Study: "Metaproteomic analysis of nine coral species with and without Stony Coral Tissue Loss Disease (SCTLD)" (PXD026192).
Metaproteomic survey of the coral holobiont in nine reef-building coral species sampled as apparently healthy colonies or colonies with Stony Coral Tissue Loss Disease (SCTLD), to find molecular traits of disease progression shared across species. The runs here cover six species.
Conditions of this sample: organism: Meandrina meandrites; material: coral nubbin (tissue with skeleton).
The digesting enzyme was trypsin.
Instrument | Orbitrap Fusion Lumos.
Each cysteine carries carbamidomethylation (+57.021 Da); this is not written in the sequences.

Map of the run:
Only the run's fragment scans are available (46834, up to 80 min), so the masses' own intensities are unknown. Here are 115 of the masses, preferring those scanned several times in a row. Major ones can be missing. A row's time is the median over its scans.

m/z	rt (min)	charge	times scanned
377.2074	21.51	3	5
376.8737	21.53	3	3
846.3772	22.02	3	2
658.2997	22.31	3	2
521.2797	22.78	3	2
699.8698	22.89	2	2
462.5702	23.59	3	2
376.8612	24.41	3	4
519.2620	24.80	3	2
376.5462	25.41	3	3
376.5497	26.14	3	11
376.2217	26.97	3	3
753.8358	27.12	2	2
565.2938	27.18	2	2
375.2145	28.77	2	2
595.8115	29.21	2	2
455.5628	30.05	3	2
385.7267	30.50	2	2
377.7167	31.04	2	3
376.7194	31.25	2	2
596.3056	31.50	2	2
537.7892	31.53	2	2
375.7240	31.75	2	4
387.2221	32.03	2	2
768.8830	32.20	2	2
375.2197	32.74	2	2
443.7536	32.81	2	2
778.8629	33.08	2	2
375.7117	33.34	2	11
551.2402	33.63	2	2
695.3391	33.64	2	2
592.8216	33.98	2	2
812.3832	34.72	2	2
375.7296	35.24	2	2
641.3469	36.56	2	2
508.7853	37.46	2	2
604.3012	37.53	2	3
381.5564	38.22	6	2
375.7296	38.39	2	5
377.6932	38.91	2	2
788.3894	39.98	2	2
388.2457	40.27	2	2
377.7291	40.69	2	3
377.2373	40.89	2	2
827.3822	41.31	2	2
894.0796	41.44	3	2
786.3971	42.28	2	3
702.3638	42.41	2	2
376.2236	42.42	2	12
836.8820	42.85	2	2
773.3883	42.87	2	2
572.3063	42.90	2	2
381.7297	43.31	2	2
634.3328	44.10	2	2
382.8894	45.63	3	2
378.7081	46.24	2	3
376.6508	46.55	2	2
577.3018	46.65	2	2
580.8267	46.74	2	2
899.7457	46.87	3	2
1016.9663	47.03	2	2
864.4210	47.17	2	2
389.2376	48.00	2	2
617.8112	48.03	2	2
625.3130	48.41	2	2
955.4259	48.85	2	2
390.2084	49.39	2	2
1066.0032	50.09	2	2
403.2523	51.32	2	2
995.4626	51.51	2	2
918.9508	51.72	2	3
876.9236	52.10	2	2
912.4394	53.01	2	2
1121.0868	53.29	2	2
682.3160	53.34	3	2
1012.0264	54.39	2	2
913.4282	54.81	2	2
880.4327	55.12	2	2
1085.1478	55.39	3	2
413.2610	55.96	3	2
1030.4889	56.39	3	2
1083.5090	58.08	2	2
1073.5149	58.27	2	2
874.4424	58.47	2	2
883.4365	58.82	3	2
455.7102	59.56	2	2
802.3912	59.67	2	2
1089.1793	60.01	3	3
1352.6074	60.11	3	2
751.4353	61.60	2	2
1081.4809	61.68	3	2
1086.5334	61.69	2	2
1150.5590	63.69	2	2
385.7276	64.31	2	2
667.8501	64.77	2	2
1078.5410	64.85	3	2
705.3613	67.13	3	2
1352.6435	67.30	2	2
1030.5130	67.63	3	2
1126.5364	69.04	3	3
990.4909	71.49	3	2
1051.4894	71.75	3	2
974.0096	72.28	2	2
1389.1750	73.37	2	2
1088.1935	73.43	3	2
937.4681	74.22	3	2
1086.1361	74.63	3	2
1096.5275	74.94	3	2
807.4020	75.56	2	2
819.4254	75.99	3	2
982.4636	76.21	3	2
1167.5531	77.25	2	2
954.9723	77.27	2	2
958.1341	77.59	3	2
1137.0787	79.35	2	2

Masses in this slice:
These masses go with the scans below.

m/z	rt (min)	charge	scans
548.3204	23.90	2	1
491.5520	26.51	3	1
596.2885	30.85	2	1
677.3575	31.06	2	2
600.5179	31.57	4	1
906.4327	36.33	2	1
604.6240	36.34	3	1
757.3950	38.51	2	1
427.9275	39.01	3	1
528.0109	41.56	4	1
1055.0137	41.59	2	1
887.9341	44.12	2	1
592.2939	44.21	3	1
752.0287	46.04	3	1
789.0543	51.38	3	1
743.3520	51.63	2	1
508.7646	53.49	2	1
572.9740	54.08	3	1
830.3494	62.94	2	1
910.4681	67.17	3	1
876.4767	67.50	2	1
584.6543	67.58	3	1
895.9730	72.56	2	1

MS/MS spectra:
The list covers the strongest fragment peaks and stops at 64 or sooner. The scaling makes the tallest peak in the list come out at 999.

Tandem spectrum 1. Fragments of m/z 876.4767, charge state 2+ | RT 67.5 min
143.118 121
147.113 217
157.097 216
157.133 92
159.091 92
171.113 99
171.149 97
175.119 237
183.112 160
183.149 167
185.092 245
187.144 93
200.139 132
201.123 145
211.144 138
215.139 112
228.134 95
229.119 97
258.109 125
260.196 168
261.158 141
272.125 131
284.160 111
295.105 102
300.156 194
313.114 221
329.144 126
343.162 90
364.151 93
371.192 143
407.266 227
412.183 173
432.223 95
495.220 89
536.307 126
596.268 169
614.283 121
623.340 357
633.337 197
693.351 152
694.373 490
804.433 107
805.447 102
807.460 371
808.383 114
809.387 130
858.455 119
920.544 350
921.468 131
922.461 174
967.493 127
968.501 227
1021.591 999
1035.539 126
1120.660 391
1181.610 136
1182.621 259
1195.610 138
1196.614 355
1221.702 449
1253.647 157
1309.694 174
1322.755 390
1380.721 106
Sequence: VGDGTTTVTLLASEFLK
Confidence: near certain, 99%
Assignments: 1021.591: y9; 694.373: y6; 1221.702: y11; 1120.660: y10; 1322.755: y12; 807.460: y7; 623.340: y5; 920.544: y8; 407.266: y3; 147.113: y1; 157.097: b2; 412.183: b5-18; 260.196: y2; 183.112: internal TV-18; 201.123: internal TV; 261.158: internal FL; 272.125: b3; 536.307: y4; 329.144: b4; 614.283: b7-18; 215.139: internal TL; 187.144: internal TL-28; 364.151: internal SEF

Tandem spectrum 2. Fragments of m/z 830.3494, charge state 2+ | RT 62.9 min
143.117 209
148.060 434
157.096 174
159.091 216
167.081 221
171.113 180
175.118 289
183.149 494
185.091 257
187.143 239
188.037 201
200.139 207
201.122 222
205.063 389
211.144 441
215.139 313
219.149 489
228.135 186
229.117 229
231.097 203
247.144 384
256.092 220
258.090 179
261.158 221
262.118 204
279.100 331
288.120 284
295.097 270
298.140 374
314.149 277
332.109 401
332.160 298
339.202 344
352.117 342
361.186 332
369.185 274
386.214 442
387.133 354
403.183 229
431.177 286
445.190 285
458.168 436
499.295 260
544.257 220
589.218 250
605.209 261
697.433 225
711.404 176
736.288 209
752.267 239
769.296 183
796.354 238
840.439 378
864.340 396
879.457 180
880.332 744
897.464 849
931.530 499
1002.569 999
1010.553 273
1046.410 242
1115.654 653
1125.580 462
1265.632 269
Sequence: CPEAMFQPSFLGM[Oxidation]E
Confidence: very likely, 95%
Assignments: 458.168: b4; 148.060: y1; 864.340: b7; 387.133: b3; 352.117: y3; 288.120: y3-64; 295.097: y2; 589.218: b5; 796.354: y7; 736.288: b6; 231.097: y2-64; 258.090: b2

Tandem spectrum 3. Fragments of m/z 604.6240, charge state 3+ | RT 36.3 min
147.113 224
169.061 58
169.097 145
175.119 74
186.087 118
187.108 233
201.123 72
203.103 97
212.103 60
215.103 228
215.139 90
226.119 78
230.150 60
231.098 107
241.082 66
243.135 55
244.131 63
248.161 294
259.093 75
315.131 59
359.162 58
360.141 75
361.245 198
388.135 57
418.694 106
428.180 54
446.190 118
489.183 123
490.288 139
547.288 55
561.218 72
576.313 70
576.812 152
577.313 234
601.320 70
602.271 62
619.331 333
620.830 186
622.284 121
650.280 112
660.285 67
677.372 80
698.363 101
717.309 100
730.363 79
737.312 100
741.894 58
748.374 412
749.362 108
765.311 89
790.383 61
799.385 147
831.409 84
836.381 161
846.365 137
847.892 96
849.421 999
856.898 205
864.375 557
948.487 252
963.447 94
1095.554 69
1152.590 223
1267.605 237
Sequence: VDSDKDGFVTEEELTK
Confidence: near certain, 99%
Assignments: 849.421: y7; 864.375: b8; 748.374: y6; 619.331: y5; 248.161: y2; 948.487: y8; 1267.605: y11; 187.108: a2; 215.103: b2; 147.113: y1; 1152.590: y10; 856.898: y15(2+); 361.245: y3; 836.381: a8; 799.385: y14(2+); 490.288: y4; 846.365: b8-18; 489.183: internal TEEE; 446.190: internal DSDK; 231.098: internal TE; 717.309: b7; 203.103: internal TE-28; 847.892: y15-18(2+); 963.447: b9; 215.139: internal LT; 831.409: y7-18; 730.363: y6-18; 360.141: internal TEE; 259.093: internal EE; 201.123: internal VT; 601.320: y5-18; 1095.554: y9; 660.285: b6; 241.082: internal EE-18; 244.131: internal DK; 790.383: y14-18(2+); 230.150: y2-18; 388.135: internal EEE; 243.135: internal EL

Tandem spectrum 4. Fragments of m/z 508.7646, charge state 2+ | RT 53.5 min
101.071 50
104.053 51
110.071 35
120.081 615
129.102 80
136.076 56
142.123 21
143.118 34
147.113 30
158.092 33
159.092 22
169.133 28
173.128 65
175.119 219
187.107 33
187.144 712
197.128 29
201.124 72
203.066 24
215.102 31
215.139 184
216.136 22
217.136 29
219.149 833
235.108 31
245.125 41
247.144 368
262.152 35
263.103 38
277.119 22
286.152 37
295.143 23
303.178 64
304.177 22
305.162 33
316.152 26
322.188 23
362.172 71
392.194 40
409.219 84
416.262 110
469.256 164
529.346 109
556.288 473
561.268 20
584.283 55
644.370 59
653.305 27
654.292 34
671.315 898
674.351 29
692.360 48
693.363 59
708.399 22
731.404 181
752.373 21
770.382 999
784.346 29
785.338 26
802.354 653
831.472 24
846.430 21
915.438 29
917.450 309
Sequence: VFVDFFSR
Confidence: near certain, 99%
Assignments: 770.382: y6; 671.315: y5; 219.149: a2; 120.081: immonium F; 556.288: y4; 247.144: b2; 917.450: y7; 175.119: y1; 409.219: y3; 362.172: internal FVD; 245.125: y2-17; 392.194: y3-17; 263.103: internal DF; 262.152: y2; 654.292: y5-17; 187.107: internal VD-28; 158.092: y1-17; 235.108: internal FS; 215.102: internal VD; 653.305: y5-18; 295.143: internal FF; 752.373: y6-18

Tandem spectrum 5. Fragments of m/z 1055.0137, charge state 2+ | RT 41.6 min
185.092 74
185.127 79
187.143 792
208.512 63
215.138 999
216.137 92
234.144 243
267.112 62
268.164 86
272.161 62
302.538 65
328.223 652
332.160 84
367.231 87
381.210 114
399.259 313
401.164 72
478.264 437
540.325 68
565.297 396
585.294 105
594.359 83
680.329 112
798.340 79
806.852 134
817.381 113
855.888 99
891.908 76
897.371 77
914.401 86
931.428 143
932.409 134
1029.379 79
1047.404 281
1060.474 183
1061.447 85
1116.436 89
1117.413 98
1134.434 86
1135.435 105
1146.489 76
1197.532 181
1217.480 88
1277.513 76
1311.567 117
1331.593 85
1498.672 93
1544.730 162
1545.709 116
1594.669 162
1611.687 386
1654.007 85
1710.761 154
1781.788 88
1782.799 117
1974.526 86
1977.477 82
Sequence: TLLAVGGWNHENHN[Deamidated]SPFSK
Confidence: near certain, 99%
Assignments: 215.138: b2; 187.143: a2; 328.223: b3; 478.264: y4; 565.297: y5; 1611.687: y14; 399.259: b4; 234.144: y2; 1060.474: y9; 1197.532: y10; 1594.669: y14-17; 1544.730: b14; 1710.761: y15; 931.428: y8; 1311.567: y11; 1782.799: y16 iso1; 381.210: y3; 817.381: y7; 680.329: y6; 855.888: y15(2+); 216.137: y2-18; 1781.788: y16; 914.401: y8-17; 332.160: internal SPF; 594.359: b7-18; 185.127: internal LA; 185.092: internal SP

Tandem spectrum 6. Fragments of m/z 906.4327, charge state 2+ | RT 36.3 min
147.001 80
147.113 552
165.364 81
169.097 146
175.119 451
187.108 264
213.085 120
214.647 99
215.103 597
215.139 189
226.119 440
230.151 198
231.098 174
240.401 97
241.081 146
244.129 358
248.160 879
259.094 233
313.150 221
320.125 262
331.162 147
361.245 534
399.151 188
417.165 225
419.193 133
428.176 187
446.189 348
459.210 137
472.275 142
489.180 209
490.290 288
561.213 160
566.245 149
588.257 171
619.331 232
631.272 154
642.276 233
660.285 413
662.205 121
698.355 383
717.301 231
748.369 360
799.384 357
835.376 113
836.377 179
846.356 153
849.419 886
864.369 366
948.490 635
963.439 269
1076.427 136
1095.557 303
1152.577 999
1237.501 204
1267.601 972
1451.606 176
Same neutral mass as scan 3, in a different charge state and at about the same time. The peaks in common include that scan's y5, y6, y7, y8, y9, y10, y11 and y14(2+).
Sequence: VDSDKDGFVTEEELTK
Confidence: near certain, 99%
Assignments: 1152.577: y10; 1267.601: y11; 849.419: y7; 248.160: y2; 948.490: y8; 215.103: b2; 147.113: y1; 361.245: y3; 660.285: b6; 698.355: y12(2+); 864.369: b8; 748.369: y6; 244.129: internal DK; 799.384: y14(2+); 446.189: internal DSDK; 1095.557: y9; 490.290: y4; 963.439: b9; 187.108: a2; 320.125: internal DGF; 259.094: internal EE; 642.276: b6-18; 619.331: y5; 717.301: b7; 417.165: b4; 313.150: internal SDK-18; 489.180: internal TEEE; 230.151: y2-18; 215.139: internal LT; 399.151: b4-18; 836.377: a8; 1451.606: b13; 231.098: internal TE; 588.257: b11-18(2+); 846.356: b8-18; 331.162: internal SDK; 241.081: internal EE-18; 472.275: y4-18; 459.210: internal VTEE; 419.193: internal DGFV; 213.085: internal TE-18

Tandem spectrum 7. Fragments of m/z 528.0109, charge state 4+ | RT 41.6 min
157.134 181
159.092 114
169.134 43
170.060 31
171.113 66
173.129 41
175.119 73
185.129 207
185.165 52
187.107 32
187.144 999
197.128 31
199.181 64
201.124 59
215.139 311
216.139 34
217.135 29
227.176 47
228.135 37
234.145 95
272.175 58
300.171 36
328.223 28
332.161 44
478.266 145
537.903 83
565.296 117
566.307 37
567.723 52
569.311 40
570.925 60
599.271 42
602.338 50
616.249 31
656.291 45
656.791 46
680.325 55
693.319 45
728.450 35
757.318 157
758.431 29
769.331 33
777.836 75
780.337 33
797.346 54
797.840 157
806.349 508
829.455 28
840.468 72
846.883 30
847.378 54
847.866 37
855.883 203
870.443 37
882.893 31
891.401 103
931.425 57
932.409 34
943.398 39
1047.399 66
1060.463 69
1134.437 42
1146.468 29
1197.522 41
The same neutral mass as scan 5, at another charge and at about the same time. Shared peaks include scan 5's y2, y4, y5, y6, y8, y9, y10 and y15(2+).
Sequence: TLLAVGGWNHENHN[Deamidated]SPFSK
Confidence: very likely, 95%
Assignments: 187.144: a2; 806.349: y14(2+); 215.139: b2; 185.129: internal LA; 855.883: y15(2+); 157.134: internal LA-28; 797.840: y14-17(2+); 478.266: y4; 565.296: y5; 159.092: immonium W; 891.401: y16(2+); 234.145: y2; 537.903: y14(3+); 777.836: y13(2+); 1060.463: y9; 171.113: internal AV; 199.181: internal LL-28; 570.925: y15(3+); 931.425: y8; 680.325: y6; 847.378: y15-17(2+); 797.346: y14-18(2+); 227.176: internal LL; 656.791: y11(2+) iso1; 656.291: y11(2+); 332.161: internal SPF; 599.271: y10(2+); 1197.522: y10; 228.135: internal AVG; 769.331: y13-17(2+); 882.893: y16-17(2+); 197.128: b2-18; 846.883: y15-18(2+); 328.223: b3

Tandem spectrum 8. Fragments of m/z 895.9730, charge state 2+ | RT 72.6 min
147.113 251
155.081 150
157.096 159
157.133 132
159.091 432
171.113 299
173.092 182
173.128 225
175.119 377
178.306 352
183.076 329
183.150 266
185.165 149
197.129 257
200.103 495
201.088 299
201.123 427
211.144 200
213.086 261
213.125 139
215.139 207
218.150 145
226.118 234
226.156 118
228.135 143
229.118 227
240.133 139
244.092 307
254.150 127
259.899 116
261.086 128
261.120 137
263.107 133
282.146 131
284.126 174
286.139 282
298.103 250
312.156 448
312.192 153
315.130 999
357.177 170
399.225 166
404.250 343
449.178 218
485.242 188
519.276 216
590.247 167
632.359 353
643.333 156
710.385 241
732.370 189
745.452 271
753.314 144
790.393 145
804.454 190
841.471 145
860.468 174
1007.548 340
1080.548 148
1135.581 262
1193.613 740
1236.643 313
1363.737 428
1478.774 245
Sequence: AQDIGIWFDILDSVAK
Confidence: near certain, 99%
Assignments: 315.130: b3; 1193.613: y10; 200.103: b2; 159.091: immonium W; 1363.737: y12; 201.123: y2-17; 632.359: y6; 404.250: y4; 1007.548: y9; 183.076: b2-17; 244.092: internal QD; 171.113: internal IG; 286.139: internal DIG; 745.452: y7; 147.113: y1; 298.103: b3-17; 229.118: internal DI; 449.178: internal WFD; 519.276: y5; 485.242: b5; 860.468: y8; 357.177: internal QDI; 399.225: internal DIGI; 218.150: y2

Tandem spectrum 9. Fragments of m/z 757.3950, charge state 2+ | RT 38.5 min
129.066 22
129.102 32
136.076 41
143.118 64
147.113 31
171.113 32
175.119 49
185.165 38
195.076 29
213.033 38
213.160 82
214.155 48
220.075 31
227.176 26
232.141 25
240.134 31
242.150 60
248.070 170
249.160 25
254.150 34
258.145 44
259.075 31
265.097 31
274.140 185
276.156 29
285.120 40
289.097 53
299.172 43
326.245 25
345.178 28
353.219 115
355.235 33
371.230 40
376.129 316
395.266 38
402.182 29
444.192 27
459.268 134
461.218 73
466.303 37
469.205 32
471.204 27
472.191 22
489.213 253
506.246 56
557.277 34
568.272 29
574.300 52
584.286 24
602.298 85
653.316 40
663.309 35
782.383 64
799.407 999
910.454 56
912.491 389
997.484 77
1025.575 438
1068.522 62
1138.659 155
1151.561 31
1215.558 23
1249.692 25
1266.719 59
Sequence: SCQLIIPQN[Deamidated]QVGR
Confidence: near certain, 98%
Assignments: 799.407: y7; 1025.575: y9; 912.491: y8; 376.129: b3; 489.213: b4; 248.070: b2; 1138.659: y10; 459.268: y4; 602.298: b5; 461.218: a4; 782.383: y7-17; 242.150: internal QL; 1266.719: y11; 289.097: internal CQ; 574.300: y5; 175.119: y1; 214.155: internal QL-28; 355.235: internal QLI; 469.205: internal PQN[Deamidated]Q; 220.075: a2; 568.272: internal PQN[Deamidated]QV; 402.182: internal CQL; 471.204: b4-18; 227.176: internal LI; 232.141: y2; 1249.692: y11-17; 584.286: b5-18; 472.191: b4-17

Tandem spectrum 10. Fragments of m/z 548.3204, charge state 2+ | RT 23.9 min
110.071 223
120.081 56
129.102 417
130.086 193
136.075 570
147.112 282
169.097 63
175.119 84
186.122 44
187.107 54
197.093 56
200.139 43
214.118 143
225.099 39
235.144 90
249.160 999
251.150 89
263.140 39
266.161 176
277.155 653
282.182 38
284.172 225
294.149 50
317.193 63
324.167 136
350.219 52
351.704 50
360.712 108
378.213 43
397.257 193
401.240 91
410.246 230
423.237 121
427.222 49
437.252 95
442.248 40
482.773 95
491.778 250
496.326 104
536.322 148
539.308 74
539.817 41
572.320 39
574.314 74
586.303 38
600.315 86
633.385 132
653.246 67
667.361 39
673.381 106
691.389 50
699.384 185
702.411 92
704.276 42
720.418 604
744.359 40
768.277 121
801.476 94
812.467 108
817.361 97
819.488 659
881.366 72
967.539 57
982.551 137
Sequence: LYVSHVIHK
Confidence: near certain, 99%
Assignments: 249.160: a2; 819.488: y7; 277.155: b2; 720.418: y6; 136.075: immonium Y; 129.102: y1-18; 147.112: y1; 491.778: y8(2+); 410.246: y7(2+); 284.172: y2; 110.071: immonium H; 397.257: y3; 130.086: y1-17; 699.384: b6; 266.161: y2-18; 982.551: y8; 324.167: internal VSH; 633.385: y5; 423.237: internal VSHV; 360.712: y6(2+); 812.467: b7; 496.326: y4; 482.773: y8-18(2+); 437.252: internal SHVI; 801.476: y7-18; 702.411: y6-18; 401.240: y7-18(2+); 235.144: internal YV-28; 251.150: internal IH; 600.315: b5; 317.193: y5(2+); 169.097: internal VS-18; 187.107: internal VS; 350.219: internal HVI; 351.704: y6-18(2+); 225.099: internal SH; 263.140: internal YV; 572.320: a5

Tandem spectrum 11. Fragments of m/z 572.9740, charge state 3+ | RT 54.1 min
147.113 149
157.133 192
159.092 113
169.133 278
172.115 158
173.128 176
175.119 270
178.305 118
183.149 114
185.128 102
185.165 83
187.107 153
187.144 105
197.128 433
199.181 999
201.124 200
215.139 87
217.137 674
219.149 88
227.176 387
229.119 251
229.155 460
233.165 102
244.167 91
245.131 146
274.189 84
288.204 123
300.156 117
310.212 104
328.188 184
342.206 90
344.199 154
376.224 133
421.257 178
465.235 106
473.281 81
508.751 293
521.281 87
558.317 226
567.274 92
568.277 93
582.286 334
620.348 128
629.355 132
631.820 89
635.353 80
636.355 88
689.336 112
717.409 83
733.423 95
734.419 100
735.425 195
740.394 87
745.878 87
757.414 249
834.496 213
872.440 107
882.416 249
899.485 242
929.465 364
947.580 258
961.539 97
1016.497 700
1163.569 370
Sequence: LILDVFSGN[Deamidated]QAHFVR
Confidence: near certain, 99%
Assignments: 199.181: a2; 1016.497: y9; 227.176: b2; 1163.569: y10; 929.465: y8; 582.286: y10(2+); 508.751: y9(2+); 175.119: y1; 229.119: internal LD; 757.414: y6; 558.317: y4; 201.124: internal LD-28; 328.188: internal LDV; 421.257: y3; 629.355: y5; 689.336: y12(2+); 872.440: y7; 465.235: y8(2+); 342.206: internal ILD; 631.820: y11(2+); 745.878: y13(2+); 740.394: y6-17; 274.189: y2

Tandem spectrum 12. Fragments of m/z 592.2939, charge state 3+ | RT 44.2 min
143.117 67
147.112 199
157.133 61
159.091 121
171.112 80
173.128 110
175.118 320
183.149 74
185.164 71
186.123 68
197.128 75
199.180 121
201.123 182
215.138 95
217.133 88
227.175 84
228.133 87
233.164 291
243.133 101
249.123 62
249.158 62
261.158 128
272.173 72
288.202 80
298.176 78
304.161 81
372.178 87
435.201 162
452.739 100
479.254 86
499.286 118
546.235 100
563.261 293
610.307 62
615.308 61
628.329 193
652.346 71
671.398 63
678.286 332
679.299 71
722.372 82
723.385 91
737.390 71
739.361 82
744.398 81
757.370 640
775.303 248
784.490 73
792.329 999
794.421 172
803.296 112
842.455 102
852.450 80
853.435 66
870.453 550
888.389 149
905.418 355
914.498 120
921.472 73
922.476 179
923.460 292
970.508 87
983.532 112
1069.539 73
Sequence: KQELEELLNDQMER
Confidence: near certain, 99%
Assignments: 792.329: y6; 757.370: b6; 870.453: b7; 905.418: y7; 678.286: y5; 175.118: y1; 563.261: y4; 775.303: y6-17; 628.329: b5; 435.201: y3; 888.389: y7-17; 199.180: internal LL-28; 499.286: b4; 983.532: b8; 842.455: a7; 243.133: internal EL; 546.235: y4-17; 215.138: internal EL-28; 228.133: internal LN; 372.178: internal ELE; 227.175: internal LL; 739.361: b6-18; 304.161: y2; 852.450: b7-18; 853.435: b7-17

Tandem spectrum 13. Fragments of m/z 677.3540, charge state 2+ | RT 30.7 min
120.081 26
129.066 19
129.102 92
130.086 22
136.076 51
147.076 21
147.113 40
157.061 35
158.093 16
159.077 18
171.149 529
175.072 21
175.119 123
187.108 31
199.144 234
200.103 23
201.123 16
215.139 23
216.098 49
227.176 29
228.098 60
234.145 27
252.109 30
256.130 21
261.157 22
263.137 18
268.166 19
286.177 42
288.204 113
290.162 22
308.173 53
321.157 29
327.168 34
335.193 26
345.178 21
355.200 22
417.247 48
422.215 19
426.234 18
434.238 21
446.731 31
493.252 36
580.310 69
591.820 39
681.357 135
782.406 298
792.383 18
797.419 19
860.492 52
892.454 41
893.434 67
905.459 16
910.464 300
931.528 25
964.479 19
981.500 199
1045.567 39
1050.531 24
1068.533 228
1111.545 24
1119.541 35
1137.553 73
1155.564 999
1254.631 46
Sequence: VVSSAQTTYELR
Confidence: near certain, 99%
Assignments: 1155.564: y10; 171.149: a2; 910.464: y7; 782.406: y6; 199.144: b2; 1068.533: y9; 981.500: y8; 681.357: y5; 175.119: y1; 288.204: y2; 1137.553: y10-18; 580.310: y4; 893.434: y7-17; 136.076: immonium Y; 417.247: y3; 1254.631: y11; 286.177: b3; 892.454: y7-18; 157.061: internal SS-18; 187.108: internal VS; 446.731: y7-18(2+); 1050.531: y9-18; 200.103: internal AQ; 355.200: b4-18; 175.072: internal SS; 345.178: internal VSSA; 147.076: internal SS-28; 964.479: y8-17; 268.166: b3-18; 426.234: b5-18; 159.077: internal SA; 158.093: y1-17

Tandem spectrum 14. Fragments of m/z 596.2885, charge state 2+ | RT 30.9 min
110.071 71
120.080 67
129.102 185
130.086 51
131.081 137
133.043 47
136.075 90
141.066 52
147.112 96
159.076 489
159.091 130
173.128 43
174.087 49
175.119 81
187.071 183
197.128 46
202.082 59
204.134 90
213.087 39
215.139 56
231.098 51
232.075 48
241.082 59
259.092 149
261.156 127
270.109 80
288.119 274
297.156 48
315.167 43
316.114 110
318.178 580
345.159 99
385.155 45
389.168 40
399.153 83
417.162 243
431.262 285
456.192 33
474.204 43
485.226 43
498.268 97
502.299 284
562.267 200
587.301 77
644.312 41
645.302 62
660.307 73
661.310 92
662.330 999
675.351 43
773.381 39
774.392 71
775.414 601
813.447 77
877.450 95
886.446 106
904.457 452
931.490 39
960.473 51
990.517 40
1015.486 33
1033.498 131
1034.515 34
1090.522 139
Sequence: no peptide assigned

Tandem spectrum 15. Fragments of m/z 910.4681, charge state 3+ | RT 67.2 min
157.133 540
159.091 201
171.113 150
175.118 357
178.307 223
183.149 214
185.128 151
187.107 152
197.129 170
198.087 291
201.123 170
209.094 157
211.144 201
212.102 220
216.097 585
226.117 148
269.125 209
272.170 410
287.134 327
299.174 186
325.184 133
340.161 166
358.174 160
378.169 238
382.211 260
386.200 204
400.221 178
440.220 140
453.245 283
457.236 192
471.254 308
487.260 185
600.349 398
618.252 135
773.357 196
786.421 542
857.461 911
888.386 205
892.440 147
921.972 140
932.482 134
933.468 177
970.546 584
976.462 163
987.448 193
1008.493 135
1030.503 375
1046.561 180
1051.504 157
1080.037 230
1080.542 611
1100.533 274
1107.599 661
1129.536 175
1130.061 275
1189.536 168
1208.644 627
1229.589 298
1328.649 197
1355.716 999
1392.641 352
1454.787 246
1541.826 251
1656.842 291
Sequence: INTEIVGCSVDSVFTHLAWINTPR
Confidence: near certain, 99%
Assignments: 1355.716: y11; 857.461: y7; 1107.599: y9; 1208.644: y10; 216.097: internal NT; 970.546: y8; 786.421: y6; 157.133: internal LA-28; 272.170: y2; 600.349: y5; 1030.503: y18(2+); 175.118: y1; 1229.589: b22(2+); 1656.842: y14; 198.087: internal NT-18; 1541.826: y13; 1454.787: y12; 1080.037: y19(2+); 159.091: immonium W; 487.260: y4; 187.107: internal SV; 185.128: internal LA; 921.972: y16(2+)

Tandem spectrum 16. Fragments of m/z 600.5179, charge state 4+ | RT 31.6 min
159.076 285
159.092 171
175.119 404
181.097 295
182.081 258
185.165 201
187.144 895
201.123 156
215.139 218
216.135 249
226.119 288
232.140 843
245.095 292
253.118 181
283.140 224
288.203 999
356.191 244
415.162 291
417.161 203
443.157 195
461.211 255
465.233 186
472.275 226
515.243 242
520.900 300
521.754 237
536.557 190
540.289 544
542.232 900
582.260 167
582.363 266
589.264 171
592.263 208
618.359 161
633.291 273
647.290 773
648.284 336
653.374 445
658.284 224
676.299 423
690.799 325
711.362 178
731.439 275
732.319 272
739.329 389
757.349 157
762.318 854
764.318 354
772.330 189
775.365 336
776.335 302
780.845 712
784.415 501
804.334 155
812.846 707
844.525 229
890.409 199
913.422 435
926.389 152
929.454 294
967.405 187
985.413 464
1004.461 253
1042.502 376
Sequence: SKM[Oxidation]PESVPM[Oxidation]DNFNKDWNDGR
Confidence: near certain, 99%
Assignments: 542.232: y13(3+); 762.318: y6; 232.140: y2; 647.290: y5; 780.845: y13-64(2+); 812.846: y13(2+); 676.299: b6; 175.119: y1; 764.318: y12(2+); 775.365: b7; 690.799: y11(2+); 633.291: y10(2+); 732.319: y12-64(2+); 461.211: y4; 1004.461: y8; 216.135: b2; 658.284: b6-18; 890.409: y7; 711.362: b7-64; 159.092: immonium W; 589.264: b5; 757.349: b7-18; 804.334: y13-17(2+)

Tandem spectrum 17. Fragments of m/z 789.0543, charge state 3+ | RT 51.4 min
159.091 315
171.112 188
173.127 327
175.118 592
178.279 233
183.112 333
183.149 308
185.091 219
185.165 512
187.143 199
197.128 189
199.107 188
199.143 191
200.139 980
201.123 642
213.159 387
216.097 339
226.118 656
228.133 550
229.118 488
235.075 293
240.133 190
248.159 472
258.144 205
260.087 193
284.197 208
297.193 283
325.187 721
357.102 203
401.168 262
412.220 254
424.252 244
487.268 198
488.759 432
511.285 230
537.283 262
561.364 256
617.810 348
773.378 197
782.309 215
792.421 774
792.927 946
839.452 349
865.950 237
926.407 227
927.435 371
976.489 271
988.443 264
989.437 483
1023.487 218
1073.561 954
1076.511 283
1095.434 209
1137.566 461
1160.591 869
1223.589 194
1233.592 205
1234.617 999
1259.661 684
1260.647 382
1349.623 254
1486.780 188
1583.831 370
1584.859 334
Sequence: LDGN[Deamidated]SM[Oxidation]FPGAVVSPHYDSLLTK
Confidence: very likely, 95%
Assignments: 1073.561: y9; 792.927: y15(2+) iso1; 1160.591: y10; 792.421: y15(2+); 325.187: internal PGAV; 1259.661: y11; 226.118: internal PGA; 201.123: a2; 228.133: internal GAV; 229.118: b2; 248.159: y2; 488.759: y8(2+); 1583.831: y15; 839.452: y7; 537.283: y9(2+); 401.168: b4; 561.364: y5; 424.252: internal PGAVV; 865.950: y16(2+); 511.285: internal PGAVVS; 782.309: b7; 258.144: a3; 260.087: internal GN[Deamidated]S; 1486.780: y14

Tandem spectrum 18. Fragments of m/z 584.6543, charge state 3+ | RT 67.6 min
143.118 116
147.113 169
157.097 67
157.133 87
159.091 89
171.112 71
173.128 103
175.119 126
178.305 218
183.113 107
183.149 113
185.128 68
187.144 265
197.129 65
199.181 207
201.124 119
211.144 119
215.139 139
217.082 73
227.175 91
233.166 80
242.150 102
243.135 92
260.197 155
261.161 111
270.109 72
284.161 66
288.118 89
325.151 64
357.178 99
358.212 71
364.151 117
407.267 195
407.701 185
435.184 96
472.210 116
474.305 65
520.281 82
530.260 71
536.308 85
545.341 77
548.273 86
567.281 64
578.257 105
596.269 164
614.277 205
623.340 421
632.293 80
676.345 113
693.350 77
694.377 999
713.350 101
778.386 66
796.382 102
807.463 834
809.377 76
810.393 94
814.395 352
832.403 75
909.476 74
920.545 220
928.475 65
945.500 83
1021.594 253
The same neutral mass as scan 1, at another charge and at about the same time. Recurring here: scan 1's y2, y3, y4, y5, y6, y7, y8 and y9.
Sequence: VGDGTTTVTLLASEFLK
Confidence: near certain, 99%
Assignments: 694.377: y6; 807.463: y7; 623.340: y5; 814.395: b9-18; 187.144: internal TL-28; 1021.594: y9; 920.545: y8; 199.181: internal LL-28; 614.277: b7-18; 407.267: y3; 147.113: y1; 260.197: y2; 215.139: internal TL; 201.124: internal TV; 364.151: internal SEF; 261.161: internal FL; 183.113: internal TV-18; 173.128: internal TV-28; 713.350: b8-18; 435.184: internal ASEF; 227.175: internal LL; 288.118: internal ASE; 157.133: internal LA-28; 536.308: y4; 233.166: internal FL-28; 632.293: b7; 832.403: b9; 217.082: internal SE; 270.109: internal ASE-18; 185.128: internal LA; 157.097: b2; 197.129: internal TL-18

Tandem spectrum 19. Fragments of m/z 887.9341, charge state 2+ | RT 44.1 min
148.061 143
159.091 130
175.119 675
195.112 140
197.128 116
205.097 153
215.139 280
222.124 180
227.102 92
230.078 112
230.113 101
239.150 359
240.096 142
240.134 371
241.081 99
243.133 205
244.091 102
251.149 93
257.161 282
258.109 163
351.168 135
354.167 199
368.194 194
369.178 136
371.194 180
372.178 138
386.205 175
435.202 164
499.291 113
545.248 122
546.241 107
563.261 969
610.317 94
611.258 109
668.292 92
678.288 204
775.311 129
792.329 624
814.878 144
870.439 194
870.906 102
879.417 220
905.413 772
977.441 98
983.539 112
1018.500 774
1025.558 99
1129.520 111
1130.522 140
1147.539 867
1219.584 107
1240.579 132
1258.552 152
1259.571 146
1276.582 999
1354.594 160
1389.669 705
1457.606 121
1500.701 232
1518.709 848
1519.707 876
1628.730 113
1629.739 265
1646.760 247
The same neutral mass as scan 12, in a different charge state and at about the same time. Shared peaks include scan 12's b4, b8, y1, y3, y4, y5, y6 and y7.
Sequence: KQELEELLNDQMER
Confidence: near certain, 99%
Assignments: 1276.582: y10; 563.261: y4; 1519.707: y12 iso1; 1147.539: y9; 1518.709: y12; 1018.500: y8; 905.413: y7; 1389.669: y11; 175.119: y1; 792.329: y6; 240.134: b2-17; 239.150: b2-18; 257.161: b2; 215.139: internal EL-28; 1629.739: y13-17; 1646.760: y13; 1500.701: y12-18; 879.417: precursor-17(2+); 243.133: internal EL; 678.288: y5; 354.167: internal ELE-18; 368.194: b3-18; 371.194: internal QEL; 386.205: b3; 435.202: y3; 258.109: internal QE; 814.878: y13-18(2+); 240.096: internal QE-18; 1130.522: y9-17; 372.178: internal ELE; 369.178: b3-17; 775.311: y6-17; 545.248: y4-18; 499.291: b4; 983.539: b8; 230.078: internal ND; 1129.520: y9-18; 244.091: internal DQ; 230.113: internal QE-28; 610.317: b5-18

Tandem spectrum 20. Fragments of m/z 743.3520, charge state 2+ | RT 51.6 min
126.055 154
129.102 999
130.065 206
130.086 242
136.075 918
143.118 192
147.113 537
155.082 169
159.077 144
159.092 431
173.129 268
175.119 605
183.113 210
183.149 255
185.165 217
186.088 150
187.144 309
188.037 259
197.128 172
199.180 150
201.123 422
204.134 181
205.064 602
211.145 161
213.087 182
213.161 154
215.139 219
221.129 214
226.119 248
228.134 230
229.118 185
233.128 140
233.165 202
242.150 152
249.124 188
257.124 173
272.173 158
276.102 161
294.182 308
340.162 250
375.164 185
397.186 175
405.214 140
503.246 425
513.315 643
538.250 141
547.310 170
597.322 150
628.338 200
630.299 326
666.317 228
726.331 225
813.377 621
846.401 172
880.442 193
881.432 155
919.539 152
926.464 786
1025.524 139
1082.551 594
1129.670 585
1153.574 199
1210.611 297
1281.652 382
Sequence: GM[Oxidation]AGAGVLAGFDEFK
Confidence: very likely, 90%
Assignments: 129.102: y1-18; 926.464: y8; 813.377: y7; 205.064: b2; 1082.551: y10; 147.113: y1; 1281.652: y13; 294.182: y2; 1210.611: y12; 340.162: b5-64; 130.086: y1-17; 228.134: internal AGV; 397.186: b6-64; 257.124: internal AGAG; 276.102: b3; 242.150: internal LAG; 186.088: internal GAG; 538.250: y4; 405.214: y3-18; 1025.524: y9

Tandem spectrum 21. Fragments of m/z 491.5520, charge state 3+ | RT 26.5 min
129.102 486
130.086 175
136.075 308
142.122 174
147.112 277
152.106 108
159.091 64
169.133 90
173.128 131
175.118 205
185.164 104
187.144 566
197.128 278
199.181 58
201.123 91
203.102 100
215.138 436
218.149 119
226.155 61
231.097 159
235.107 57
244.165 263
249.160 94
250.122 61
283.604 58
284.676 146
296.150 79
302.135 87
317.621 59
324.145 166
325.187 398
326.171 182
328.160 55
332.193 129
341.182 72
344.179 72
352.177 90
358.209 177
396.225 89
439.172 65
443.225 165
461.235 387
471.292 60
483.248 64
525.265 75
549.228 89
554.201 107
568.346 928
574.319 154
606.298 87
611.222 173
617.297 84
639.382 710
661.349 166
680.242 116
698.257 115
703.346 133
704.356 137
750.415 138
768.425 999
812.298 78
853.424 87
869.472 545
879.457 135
Sequence: HWDDGSNSLQ[Deamidated]NAK
Confidence: very likely, 95%
Lower-ranked matches: HWDDGSNSLQN[Deamidated]AK (long shot, 5%)
The site of the modification is ambiguous.
Assignments under the best match: 129.102: y1-18; 461.235: y4; 147.112: y1; 130.086: y1-17; 611.222: b5; 661.349: y6; 324.145: b2; 443.225: y4-18; 574.319: y5; 332.193: y3; 218.149: y2; 680.242: b6-18; 698.257: b6; 554.201: b4; 201.123: y2-17; 296.150: a2; 812.298: b7; 439.172: b3; 159.091: immonium W

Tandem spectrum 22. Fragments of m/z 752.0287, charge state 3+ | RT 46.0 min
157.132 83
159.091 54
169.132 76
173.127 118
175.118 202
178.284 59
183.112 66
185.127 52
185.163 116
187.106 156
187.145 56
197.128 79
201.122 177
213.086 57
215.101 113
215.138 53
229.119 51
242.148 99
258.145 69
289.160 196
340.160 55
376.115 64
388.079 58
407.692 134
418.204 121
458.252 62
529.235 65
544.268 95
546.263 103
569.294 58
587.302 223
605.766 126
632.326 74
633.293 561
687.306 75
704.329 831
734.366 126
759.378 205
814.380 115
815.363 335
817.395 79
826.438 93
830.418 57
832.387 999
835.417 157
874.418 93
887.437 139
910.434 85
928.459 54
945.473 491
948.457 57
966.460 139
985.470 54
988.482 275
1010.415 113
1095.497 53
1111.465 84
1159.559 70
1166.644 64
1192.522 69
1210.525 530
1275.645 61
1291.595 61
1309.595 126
Sequence: VVEKEFNMDDVIQASQENR via the M+3 peak
Confidence: likely, 80%
Lower-ranked matches: VVEKEFN[Deamidated]MDDVIQASQENR via the M+2 peak (long shot, 15%)
The 1 Da shift has two readings: isotope or deamidation.
Assignments under the best match: 832.387: y7; 704.329: y6; 633.293: y5; 945.473: y8; 815.363: y7-17; 175.118: y1; 289.160: y2; 201.122: internal VE-28; 187.106: internal DV-28; 407.692: y7-18(2+); 418.204: y3; 814.380: y7-18; 215.101: internal DV; 546.263: y4; 242.148: internal IQ; 687.306: y6-17; 1159.559: y10; 258.145: internal EK; 529.235: y4-17; 229.119: internal VE

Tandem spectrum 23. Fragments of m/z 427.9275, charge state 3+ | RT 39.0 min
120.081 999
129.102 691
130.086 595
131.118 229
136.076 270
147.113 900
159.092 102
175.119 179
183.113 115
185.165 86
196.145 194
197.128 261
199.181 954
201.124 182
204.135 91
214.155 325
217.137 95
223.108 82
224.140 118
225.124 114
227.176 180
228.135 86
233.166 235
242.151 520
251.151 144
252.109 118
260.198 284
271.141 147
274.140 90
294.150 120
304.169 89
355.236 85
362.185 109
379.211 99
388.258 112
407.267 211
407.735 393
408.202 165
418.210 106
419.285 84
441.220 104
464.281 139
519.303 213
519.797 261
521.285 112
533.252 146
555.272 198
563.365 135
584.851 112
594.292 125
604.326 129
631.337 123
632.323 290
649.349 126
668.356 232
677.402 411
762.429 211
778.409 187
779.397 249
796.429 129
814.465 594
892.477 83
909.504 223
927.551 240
Sequence: LLQIHNGVFIK
Confidence: near certain, 99%
Assignments: 120.081: immonium F; 199.181: a2; 147.113: y1; 129.102: y1-18; 130.086: y1-17; 814.465: y7; 242.151: internal LQ; 677.402: y6; 407.735: y7(2+); 214.155: internal LQ-28; 260.198: y2; 519.797: y9-17(2+); 927.551: y8; 407.267: y3; 227.176: b2; 408.202: internal HNGV; 271.141: internal NGV; 251.151: internal IH; 464.281: y8(2+); 563.365: y5; 252.109: internal HN; 584.851: y10(2+); 418.210: internal NGVF; 379.211: internal QIH; 204.135: y3(2+); 304.169: internal GVF; 355.236: b3

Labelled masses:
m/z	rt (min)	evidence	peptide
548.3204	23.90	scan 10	LYVSHVIHK
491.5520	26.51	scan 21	HWDDGSNSLQ[Deamidated]NAK (site uncertain)
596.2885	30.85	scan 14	unlabelled
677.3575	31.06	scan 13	VVSSAQTTYELR
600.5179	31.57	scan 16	SKM[Oxidation]PESVPM[Oxidation]DNFNKDWNDGR
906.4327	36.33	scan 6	VDSDKDGFVTEEELTK
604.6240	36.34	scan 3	VDSDKDGFVTEEELTK
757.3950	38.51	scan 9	SCQLIIPQN[Deamidated]QVGR
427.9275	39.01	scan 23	LLQIHNGVFIK
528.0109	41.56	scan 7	TLLAVGGWNHENHN[Deamidated]SPFSK
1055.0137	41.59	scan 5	TLLAVGGWNHENHN[Deamidated]SPFSK
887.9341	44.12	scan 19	KQELEELLNDQMER
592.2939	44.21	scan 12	KQELEELLNDQMER
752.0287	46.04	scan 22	VVEKEFNMDDVIQASQENR via the M+3 peak (uncertain)
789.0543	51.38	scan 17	LDGN[Deamidated]SM[Oxidation]FPGAVVSPHYDSLLTK
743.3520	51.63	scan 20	GM[Oxidation]AGAGVLAGFDEFK
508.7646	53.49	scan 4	VFVDFFSR
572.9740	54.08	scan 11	LILDVFSGN[Deamidated]QAHFVR
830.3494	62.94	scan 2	CPEAMFQPSFLGM[Oxidation]E
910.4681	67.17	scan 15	INTEIVGCSVDSVFTHLAWINTPR
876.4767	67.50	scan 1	VGDGTTTVTLLASEFLK
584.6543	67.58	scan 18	VGDGTTTVTLLASEFLK
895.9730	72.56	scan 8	AQDIGIWFDILDSVAK